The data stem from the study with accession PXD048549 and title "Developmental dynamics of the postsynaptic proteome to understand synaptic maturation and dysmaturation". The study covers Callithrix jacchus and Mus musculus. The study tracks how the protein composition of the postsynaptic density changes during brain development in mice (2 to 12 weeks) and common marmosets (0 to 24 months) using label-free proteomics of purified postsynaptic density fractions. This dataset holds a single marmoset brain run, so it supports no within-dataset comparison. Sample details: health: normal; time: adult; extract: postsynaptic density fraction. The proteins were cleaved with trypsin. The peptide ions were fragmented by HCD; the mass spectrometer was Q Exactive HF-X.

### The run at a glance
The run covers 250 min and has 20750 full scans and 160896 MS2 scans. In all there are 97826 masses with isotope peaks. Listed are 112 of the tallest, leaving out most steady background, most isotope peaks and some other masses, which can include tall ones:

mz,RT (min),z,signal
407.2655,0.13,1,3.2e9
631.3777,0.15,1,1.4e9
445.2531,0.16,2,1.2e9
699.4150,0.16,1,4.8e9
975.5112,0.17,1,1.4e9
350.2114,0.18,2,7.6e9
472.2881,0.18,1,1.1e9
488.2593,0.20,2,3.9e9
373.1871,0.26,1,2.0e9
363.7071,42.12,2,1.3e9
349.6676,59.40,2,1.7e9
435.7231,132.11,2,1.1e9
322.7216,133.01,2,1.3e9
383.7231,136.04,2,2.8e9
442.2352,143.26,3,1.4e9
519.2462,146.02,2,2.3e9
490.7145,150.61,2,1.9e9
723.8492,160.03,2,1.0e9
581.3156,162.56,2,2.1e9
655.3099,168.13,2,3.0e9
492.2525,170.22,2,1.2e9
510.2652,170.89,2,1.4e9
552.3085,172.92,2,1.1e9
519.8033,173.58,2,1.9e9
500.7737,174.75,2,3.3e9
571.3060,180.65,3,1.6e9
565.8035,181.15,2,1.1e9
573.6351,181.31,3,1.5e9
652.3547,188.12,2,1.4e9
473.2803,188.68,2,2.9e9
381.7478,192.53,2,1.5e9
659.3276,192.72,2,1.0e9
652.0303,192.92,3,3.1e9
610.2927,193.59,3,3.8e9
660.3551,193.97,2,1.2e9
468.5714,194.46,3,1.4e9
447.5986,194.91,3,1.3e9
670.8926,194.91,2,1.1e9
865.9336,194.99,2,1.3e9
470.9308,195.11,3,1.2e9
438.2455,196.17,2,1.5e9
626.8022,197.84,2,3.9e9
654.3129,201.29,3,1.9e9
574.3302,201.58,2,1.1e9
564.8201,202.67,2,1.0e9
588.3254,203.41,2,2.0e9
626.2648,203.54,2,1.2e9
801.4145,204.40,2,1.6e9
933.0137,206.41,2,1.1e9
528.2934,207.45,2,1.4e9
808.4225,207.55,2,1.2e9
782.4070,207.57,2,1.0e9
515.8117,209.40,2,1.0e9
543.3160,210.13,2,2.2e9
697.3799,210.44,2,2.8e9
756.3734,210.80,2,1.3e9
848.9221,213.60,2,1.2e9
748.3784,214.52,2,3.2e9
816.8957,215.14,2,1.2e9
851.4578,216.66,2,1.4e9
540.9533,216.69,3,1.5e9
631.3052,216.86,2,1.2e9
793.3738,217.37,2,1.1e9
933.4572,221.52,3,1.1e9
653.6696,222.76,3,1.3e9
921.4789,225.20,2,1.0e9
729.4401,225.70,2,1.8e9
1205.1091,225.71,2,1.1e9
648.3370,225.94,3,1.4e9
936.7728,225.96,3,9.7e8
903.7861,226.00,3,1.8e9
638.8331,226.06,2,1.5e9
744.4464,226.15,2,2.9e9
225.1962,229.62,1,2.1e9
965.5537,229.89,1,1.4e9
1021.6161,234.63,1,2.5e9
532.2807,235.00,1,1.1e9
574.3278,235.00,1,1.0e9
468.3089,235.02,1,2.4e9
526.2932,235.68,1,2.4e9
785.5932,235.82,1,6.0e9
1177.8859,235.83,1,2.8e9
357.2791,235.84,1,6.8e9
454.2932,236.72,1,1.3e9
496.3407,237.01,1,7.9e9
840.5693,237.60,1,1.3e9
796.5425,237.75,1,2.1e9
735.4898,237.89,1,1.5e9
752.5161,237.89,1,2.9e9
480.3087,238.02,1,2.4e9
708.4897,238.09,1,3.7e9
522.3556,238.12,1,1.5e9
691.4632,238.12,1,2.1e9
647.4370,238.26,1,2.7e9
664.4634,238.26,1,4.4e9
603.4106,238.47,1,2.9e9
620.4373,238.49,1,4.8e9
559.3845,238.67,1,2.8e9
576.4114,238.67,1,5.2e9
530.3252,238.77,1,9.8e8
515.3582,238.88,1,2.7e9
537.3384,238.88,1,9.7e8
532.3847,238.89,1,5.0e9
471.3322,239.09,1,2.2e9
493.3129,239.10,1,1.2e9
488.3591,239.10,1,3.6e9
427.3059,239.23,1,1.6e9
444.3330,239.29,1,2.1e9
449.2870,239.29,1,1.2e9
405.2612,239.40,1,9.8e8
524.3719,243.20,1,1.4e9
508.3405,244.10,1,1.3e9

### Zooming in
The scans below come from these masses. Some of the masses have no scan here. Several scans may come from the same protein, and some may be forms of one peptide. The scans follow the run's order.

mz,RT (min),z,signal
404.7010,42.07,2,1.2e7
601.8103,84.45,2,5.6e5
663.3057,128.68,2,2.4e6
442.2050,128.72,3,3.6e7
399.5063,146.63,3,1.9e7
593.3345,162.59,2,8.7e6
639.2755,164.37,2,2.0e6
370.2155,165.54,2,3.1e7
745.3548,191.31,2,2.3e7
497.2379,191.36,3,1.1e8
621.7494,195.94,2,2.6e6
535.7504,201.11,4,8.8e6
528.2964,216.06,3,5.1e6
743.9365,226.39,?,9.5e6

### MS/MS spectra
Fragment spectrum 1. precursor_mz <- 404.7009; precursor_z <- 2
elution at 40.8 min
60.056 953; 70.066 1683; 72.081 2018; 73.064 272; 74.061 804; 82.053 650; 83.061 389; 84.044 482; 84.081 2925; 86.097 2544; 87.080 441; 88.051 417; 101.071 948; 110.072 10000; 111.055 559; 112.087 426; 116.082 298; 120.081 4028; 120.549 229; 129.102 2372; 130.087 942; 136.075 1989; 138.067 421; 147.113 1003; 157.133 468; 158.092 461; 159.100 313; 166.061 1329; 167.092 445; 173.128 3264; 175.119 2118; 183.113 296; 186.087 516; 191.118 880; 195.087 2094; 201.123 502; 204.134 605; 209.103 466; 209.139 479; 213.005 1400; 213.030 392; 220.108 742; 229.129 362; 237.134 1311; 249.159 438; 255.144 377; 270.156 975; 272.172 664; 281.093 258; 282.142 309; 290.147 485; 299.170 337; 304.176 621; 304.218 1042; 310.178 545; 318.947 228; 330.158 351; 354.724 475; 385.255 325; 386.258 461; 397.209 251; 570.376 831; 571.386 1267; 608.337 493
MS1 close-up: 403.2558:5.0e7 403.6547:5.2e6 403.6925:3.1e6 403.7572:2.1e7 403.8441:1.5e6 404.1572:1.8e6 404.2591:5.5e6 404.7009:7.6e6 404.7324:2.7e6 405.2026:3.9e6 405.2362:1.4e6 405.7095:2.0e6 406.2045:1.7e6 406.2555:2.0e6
Proposed peptide: none found

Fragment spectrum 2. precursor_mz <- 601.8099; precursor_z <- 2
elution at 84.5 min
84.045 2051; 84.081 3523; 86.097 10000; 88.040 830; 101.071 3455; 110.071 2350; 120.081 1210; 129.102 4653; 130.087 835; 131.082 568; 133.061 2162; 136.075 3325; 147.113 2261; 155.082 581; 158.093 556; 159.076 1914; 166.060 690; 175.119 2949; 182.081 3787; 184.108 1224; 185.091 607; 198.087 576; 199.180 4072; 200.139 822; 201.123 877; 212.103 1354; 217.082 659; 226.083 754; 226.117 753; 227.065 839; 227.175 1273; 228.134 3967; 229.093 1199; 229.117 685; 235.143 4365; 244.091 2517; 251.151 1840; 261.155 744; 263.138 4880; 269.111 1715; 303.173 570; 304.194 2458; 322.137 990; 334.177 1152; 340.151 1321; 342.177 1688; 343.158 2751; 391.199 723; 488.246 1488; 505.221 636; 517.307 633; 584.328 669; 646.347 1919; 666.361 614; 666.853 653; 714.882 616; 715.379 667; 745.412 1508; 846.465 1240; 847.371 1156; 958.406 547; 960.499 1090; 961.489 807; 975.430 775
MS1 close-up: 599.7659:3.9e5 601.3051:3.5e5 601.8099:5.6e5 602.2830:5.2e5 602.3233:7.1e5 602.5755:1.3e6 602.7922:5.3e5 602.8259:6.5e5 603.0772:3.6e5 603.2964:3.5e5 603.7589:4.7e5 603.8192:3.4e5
Proposed peptide: KDLMLNPDTR
Confidence in the match: leaning, 65%
Other possibilities: LLQDVQDENK at M+1 - doubtful, 20%
Annotation, taking the likeliest candidate: 84.081 [imm(K-NH3)] | 86.097 [imm(L/I)] | 88.040 [imm(D)] | 158.093 [y1-NH3] | 175.119 [y1] | 226.117 [b2-H2O] | 391.199 [y3] | 488.246 [b4] | 715.379 [b6]

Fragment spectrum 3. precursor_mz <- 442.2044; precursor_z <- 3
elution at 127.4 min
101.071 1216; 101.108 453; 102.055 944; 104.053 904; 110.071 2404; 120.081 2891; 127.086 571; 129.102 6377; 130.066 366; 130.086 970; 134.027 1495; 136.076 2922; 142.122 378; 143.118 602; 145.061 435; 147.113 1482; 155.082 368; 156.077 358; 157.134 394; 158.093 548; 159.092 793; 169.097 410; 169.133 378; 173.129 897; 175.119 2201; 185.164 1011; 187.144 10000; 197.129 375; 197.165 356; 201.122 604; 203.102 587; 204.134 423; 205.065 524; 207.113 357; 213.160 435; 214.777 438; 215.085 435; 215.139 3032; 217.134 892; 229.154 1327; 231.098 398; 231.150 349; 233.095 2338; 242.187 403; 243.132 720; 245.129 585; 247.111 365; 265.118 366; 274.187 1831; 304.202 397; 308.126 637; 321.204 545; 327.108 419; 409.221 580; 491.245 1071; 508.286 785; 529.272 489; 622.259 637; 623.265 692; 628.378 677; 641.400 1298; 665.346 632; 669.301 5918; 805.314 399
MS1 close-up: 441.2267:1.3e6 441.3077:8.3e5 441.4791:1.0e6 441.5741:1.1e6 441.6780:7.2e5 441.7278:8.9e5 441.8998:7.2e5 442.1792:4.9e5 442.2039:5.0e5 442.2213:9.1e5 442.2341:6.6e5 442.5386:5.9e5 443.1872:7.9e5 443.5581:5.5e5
Proposed peptide: KFPFC[Carboxymethyl]DGSHTK
Confidence in the match: fairly confident, 90%
Annotation: 101.108 [a1] | 110.071 [imm(H)] | 120.081 [imm(F)] | 129.102 [y1-H2O] | 130.086 [y1-NH3] | 147.113 [y1] | 529.272 [y5] | 805.314 [y7]

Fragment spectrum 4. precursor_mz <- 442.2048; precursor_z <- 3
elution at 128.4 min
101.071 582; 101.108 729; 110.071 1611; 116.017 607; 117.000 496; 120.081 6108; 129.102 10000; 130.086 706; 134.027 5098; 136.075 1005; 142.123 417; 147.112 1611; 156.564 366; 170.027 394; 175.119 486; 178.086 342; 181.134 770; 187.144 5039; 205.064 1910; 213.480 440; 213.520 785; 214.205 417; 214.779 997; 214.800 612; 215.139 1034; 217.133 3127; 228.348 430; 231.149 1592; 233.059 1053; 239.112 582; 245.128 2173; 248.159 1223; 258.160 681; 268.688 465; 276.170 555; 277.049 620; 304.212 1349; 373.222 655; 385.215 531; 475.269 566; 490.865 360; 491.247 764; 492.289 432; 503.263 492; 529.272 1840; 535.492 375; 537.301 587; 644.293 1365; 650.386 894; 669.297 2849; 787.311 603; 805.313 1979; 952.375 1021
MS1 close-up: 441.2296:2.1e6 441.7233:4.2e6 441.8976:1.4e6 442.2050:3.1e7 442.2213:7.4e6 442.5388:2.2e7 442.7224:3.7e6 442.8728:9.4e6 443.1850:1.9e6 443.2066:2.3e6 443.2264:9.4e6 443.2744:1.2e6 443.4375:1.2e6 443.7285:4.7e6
Same precursor as scan 3. The peaks in common include that scan's y1, y5 and y7.
Proposed peptide: KFPFC[Carboxymethyl]DGSHTK
Confidence in the match: confident, 99%
Annotation: 101.108 [a1] | 110.071 [imm(H)] | 120.081 [imm(F)] | 129.102 [y1-H2O] | 130.086 [y1-NH3] | 147.112 [y1] | 248.159 [y2] | 258.160 [b2-H2O] | 276.170 [b2] | 373.222 [b3] | 385.215 [y3] | 503.263 [b4-NH3] | 529.272 [y5] | 644.293 [y6] | 787.311 [y7-H2O] | 805.313 [y7] | 952.375 [y8]

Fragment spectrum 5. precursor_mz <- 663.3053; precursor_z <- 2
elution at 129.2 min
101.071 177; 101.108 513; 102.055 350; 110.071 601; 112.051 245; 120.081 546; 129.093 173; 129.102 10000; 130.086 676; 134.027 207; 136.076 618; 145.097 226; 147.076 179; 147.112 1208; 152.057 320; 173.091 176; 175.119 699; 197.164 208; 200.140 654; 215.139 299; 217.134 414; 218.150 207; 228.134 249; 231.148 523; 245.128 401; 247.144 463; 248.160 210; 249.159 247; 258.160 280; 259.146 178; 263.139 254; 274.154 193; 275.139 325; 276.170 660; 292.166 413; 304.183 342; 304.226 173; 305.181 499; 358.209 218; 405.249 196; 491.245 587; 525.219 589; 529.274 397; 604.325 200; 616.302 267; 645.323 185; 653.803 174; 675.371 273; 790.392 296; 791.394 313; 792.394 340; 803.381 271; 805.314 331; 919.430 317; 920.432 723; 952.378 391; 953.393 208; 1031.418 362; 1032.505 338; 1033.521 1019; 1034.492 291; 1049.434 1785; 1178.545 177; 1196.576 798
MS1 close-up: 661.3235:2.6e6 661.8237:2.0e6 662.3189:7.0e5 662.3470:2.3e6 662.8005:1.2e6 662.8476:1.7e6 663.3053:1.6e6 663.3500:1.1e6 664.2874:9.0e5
Proposed peptide: KFPFC[Carboxymethyl]DGSHTK at M+1
Confidence in the match: confident, 99%
Annotation: 101.108 [a1] | 110.071 [imm(H)] | 120.081 [imm(F)] | 129.102 [y1-H2O] | 130.086 [y1-NH3] | 147.112 [y1] | 248.160 [y2] | 258.160 [b2-H2O] | 259.146 [b2-NH3] | 276.170 [b2] | 525.219 [y9^2] | 529.274 [y5] | 805.314 [y7] | 952.378 [y8] | 1031.418 [y9-H2O] | 1049.434 [y9]

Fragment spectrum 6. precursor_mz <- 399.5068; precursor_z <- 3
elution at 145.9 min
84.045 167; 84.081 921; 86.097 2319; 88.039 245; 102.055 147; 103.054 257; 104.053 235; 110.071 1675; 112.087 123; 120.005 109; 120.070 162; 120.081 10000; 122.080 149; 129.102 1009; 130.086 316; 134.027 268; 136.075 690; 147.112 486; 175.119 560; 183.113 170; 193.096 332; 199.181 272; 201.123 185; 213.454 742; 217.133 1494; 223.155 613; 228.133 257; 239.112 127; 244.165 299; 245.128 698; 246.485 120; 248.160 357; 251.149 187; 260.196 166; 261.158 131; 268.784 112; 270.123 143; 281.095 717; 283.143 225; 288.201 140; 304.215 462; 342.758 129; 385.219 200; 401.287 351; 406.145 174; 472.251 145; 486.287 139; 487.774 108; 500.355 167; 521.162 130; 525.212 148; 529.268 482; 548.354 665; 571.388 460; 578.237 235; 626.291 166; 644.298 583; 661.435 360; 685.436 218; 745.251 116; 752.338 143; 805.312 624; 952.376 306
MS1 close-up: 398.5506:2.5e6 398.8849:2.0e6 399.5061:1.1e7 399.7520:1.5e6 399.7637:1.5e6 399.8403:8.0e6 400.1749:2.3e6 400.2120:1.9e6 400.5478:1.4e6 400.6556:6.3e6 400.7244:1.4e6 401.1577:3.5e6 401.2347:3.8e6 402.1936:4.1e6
Compared with scan 3, this peptide measures about 128.09 Da lighter. Recurring here: scan 3's y1, y5 and y7.
Proposed peptide: FPFC[Carboxymethyl]DGSHTK
Confidence in the match: confident, 99%
Annotation: 84.081 [imm(K-NH3)] | 88.039 [imm(D)] | 110.071 [imm(H)] | 120.081 [imm(F)] | 129.102 [y1-H2O] | 130.086 [y1-NH3] | 147.112 [y1] | 217.133 [a2] | 239.112 [HT internal] | 245.128 [b2] | 248.160 [y2] | 385.219 [y3] | 406.145 [PFC[Carboxymethyl] internal] | 472.251 [y4] | 529.268 [y5] | 626.291 [y6-H2O] | 644.298 [y6] | 805.312 [y7] | 952.376 [y8]

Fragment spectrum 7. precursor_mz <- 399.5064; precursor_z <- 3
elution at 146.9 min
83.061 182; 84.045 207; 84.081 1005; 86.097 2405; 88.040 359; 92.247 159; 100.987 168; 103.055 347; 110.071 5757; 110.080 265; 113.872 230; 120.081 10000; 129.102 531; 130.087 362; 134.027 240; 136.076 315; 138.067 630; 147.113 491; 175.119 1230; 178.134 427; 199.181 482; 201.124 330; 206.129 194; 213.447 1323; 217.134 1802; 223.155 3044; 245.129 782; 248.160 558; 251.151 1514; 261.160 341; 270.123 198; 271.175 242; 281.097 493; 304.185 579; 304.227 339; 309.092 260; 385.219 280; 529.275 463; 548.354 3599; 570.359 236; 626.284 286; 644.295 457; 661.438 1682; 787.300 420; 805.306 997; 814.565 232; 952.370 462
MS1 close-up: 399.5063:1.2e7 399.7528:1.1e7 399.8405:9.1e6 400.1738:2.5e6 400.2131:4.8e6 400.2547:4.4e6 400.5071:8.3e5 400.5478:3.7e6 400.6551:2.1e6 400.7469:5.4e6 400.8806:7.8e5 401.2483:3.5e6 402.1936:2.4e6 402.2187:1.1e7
Same precursor as scan 6. The peaks in common include that scan's b2, y1, y2, y3, y5, y6, y7 and y8.
Proposed peptide: FPFC[Carboxymethyl]DGSHTK
Confidence in the match: confident, 99%
Annotation: 84.081 [imm(K-NH3)] | 88.040 [imm(D)] | 110.071 [imm(H)] | 120.081 [imm(F)] | 129.102 [y1-H2O] | 130.087 [y1-NH3] | 147.113 [y1] | 217.134 [a2] | 245.129 [b2] | 248.160 [y2] | 281.097 [FC[Carboxymethyl]-CO internal] | 309.092 [FC[Carboxymethyl] internal] | 385.219 [y3] | 529.275 [y5] | 626.284 [y6-H2O] | 644.295 [y6] | 787.300 [y7-H2O] | 805.306 [y7] | 952.370 [y8]

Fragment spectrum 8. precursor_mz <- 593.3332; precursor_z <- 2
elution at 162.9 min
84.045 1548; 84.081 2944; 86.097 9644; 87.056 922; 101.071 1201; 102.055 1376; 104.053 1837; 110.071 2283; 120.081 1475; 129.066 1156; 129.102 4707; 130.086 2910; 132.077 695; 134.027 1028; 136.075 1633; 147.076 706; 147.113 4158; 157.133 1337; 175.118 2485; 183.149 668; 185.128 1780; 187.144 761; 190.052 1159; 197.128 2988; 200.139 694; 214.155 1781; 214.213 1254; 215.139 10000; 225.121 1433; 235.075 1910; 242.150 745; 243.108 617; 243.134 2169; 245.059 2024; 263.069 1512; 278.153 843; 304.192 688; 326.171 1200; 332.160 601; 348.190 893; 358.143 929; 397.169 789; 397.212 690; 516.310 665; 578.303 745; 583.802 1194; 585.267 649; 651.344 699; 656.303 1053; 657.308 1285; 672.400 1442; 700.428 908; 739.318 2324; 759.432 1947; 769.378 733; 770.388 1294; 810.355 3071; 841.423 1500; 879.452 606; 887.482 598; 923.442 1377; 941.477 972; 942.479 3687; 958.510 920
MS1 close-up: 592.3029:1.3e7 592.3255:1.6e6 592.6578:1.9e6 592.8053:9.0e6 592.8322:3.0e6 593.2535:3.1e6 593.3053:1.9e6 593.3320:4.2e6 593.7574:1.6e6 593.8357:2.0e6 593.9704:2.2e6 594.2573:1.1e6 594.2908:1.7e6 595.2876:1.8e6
Proposed peptide: LANQSGLDVIR
Confidence in the match: confident, 99%
Annotation: 84.045 [imm(Q-NH3)] | 86.097 [imm(L/I)] | 87.056 [imm(N)] | 101.071 [imm(Q)] | 157.133 [a2] | 175.118 [y1] | 185.128 [b2] | 672.400 [y6] | 759.432 [y7] | 887.482 [y8]

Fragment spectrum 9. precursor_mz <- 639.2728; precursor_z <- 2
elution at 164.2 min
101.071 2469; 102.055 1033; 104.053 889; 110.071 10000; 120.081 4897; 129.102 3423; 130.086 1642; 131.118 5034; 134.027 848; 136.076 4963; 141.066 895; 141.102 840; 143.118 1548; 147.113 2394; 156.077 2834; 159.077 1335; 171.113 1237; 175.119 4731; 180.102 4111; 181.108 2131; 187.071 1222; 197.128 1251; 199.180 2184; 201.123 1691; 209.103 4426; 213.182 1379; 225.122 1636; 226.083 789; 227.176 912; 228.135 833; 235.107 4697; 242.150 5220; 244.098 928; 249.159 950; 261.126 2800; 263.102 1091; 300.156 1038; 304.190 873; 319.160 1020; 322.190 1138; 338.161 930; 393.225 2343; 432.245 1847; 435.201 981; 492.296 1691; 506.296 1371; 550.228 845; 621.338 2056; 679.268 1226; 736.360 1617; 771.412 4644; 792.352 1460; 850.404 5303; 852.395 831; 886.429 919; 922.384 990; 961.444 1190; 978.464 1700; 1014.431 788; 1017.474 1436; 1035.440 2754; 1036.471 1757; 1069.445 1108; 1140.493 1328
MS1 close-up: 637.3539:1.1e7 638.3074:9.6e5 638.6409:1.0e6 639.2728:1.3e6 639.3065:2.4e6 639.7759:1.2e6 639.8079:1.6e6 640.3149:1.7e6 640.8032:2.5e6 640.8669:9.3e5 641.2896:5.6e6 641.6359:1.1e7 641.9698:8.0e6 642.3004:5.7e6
Proposed peptide: HAFDMEDLGDK
Confidence in the match: fairly confident, 85%
Annotation: 102.055 [imm(E)] | 104.053 [imm(M)] | 110.071 [imm(H)] | 120.081 [imm(F)] | 129.102 [y1-H2O] | 130.086 [y1-NH3] | 147.113 [y1] | 181.108 [a2] | 209.103 [b2] | 319.160 [y3] | 338.161 [b3-H2O] | 432.245 [y4] | 922.384 [y8] | 1069.445 [y9] | 1140.493 [y10]

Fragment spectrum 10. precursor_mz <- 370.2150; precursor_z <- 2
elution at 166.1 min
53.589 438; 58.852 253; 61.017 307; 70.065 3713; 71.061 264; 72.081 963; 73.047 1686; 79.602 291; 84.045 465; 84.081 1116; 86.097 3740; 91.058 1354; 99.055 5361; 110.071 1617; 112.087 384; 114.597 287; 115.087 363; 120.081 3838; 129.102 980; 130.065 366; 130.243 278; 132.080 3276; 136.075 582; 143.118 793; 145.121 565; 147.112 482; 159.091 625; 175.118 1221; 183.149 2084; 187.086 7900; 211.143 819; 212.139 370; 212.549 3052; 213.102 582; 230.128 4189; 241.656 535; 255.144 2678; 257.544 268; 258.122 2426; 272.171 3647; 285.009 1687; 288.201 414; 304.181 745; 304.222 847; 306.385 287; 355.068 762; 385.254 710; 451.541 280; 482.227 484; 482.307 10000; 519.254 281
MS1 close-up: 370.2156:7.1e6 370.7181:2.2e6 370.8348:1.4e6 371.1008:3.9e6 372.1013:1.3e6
Proposed peptide: no peptide assigned

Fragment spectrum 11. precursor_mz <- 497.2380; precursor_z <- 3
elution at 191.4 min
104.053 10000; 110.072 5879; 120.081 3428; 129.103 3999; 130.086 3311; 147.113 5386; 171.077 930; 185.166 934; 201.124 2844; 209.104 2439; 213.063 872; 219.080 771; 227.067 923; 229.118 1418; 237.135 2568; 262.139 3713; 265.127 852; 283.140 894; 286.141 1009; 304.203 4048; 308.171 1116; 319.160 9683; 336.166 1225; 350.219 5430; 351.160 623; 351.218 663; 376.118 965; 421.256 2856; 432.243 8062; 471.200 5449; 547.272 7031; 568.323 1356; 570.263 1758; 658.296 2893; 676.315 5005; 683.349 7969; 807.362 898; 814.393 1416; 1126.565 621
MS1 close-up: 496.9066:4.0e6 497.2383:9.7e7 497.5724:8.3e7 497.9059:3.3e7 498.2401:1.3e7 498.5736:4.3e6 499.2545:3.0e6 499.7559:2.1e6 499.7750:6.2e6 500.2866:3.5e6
Against scan 9, this peptide measures about 212.16 Da heavier. Shared peaks include scan 9's y1, y3 and y4. Moved by the same mass: that scan's b2 to 421.256 (b4 here).
Proposed peptide: IVHAFDMEDLGDK
Confidence in the match: confident, 99%
Annotation: 104.053 [imm(M)] | 110.072 [imm(H)] | 120.081 [imm(F)] | 129.103 [y1-H2O] | 130.086 [y1-NH3] | 147.113 [y1] | 185.166 [a2] | 201.124 [DL-CO internal] | 209.104 [HA internal] | 229.118 [DL internal] | 237.135 [VH internal] | 262.139 [y2] | 286.141 [DLG internal] | 308.171 [VHA internal] | 319.160 [y3] | 350.219 [b3] | 376.118 [DME internal] | 421.256 [b4] | 432.243 [y4] | 471.200 [HAFD internal] | 547.272 [y5] | 568.323 [b5] | 658.296 [y6-H2O] | 676.315 [y6] | 683.349 [b6] | 807.362 [y7] | 814.393 [b7]

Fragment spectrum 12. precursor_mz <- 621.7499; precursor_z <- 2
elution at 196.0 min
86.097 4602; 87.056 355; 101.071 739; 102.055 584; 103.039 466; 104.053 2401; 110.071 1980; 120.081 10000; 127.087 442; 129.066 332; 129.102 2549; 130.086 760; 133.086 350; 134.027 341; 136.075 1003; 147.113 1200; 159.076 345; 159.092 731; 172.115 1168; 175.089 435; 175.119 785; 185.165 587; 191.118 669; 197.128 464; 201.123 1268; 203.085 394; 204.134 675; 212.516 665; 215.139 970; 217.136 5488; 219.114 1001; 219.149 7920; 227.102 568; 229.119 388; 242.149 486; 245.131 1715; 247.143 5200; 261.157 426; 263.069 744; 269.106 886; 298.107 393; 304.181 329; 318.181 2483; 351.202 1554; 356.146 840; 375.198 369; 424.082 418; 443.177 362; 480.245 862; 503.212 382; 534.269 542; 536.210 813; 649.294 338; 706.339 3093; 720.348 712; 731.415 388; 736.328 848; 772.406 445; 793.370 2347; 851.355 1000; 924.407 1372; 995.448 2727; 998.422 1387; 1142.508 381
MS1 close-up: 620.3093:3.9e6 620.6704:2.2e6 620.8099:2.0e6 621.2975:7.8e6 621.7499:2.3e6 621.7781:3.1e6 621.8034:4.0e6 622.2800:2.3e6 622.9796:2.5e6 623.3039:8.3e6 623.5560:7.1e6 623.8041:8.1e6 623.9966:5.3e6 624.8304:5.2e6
Proposed peptide: M[Oxidation]DC[Carboxymethyl]VWSNWK
Confidence in the match: fairly confident, 90%
Annotation: 87.056 [imm(N)] | 104.053 [imm(M)] | 129.102 [y1-H2O] | 130.086 [y1-NH3] | 147.113 [y1] | 159.092 [imm(W)] | 263.069 [b2] | 424.082 [b3] | 534.269 [y4] | 720.348 [y5]

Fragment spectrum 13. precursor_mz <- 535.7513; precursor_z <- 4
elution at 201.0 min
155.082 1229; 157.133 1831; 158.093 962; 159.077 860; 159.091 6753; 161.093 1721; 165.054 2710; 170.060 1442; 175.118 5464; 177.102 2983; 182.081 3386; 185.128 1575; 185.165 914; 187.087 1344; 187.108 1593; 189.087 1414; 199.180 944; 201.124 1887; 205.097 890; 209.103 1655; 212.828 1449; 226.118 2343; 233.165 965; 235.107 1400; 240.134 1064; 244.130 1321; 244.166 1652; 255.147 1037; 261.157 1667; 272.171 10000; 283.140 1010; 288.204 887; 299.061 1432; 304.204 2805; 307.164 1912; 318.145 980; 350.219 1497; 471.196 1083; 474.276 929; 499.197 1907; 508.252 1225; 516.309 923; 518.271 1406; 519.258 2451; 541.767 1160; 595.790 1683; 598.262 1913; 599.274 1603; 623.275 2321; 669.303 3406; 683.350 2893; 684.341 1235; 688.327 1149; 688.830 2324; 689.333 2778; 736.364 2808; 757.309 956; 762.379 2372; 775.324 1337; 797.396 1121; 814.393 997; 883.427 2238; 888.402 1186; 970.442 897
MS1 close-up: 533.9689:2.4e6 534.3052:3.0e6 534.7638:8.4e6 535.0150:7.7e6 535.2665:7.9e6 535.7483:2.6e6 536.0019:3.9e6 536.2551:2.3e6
Against scan 11, this peptide measures about 650.28 Da heavier. Shared peaks include that scan's b3, b6 and b7. Moved by the same mass: that scan's y1 to 797.396 (y6 here).
Proposed peptide: IVHAFDMEDLGDKAVYC[Carboxymethyl]R
Confidence in the match: confident, 99%
Annotation: 158.093 [y1-NH3] | 175.118 [y1] | 185.165 [a2] | 350.219 [b3] | 499.197 [y3] | 541.767 [y9^2] | 598.262 [y4] | 599.274 [y10^2] | 669.303 [y5] | 683.350 [b6] | 797.396 [y6] | 814.393 [b7]

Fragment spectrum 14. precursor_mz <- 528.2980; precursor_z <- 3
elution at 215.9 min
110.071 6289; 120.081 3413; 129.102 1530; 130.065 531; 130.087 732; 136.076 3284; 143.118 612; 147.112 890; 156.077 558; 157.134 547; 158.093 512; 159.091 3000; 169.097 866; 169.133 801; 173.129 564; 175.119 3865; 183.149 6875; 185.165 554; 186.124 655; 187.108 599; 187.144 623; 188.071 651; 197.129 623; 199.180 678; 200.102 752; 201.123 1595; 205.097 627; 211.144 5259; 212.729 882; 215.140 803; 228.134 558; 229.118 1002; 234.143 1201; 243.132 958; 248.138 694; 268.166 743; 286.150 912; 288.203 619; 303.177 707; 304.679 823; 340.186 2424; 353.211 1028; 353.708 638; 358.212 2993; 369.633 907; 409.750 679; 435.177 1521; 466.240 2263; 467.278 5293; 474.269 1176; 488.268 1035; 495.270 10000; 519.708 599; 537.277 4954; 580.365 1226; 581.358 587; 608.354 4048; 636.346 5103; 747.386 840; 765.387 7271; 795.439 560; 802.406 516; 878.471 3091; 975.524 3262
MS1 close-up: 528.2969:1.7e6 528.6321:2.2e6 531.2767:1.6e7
Proposed peptide: not identified

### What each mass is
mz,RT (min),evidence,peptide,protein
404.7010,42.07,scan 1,no label,-
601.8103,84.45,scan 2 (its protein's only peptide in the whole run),KDLMLNPDTR (uncertain),"Idi2, if the peptide is right (rests on one peptide)"
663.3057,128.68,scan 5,KFPFC[Carboxymethyl]DGSHTK at M+1,CISD1
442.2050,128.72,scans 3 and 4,KFPFC[Carboxymethyl]DGSHTK,CISD1
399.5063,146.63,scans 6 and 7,FPFC[Carboxymethyl]DGSHTK,CISD1
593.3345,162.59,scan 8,LANQSGLDVIR,MRPL43
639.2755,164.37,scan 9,HAFDMEDLGDK,CISD1
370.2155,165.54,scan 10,no label,-
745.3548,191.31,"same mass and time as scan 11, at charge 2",IVHAFDMEDLGDK,CISD1
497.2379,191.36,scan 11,IVHAFDMEDLGDK,CISD1
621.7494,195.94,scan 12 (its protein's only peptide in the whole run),M[Oxidation]DC[Carboxymethyl]VWSNWK,RTN1 (rests on one peptide)
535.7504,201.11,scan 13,IVHAFDMEDLGDKAVYC[Carboxymethyl]R,CISD1
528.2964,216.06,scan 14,no label,-
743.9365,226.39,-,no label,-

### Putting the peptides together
- Scans 3, 4, 5, 6, 7, 9, 11 and 13: 5 peptides of CDGSH iron sulfur domain 1 (CISD1, F6SHE0). These scans cover residues 56-73 and 79-89 of its 108 residues.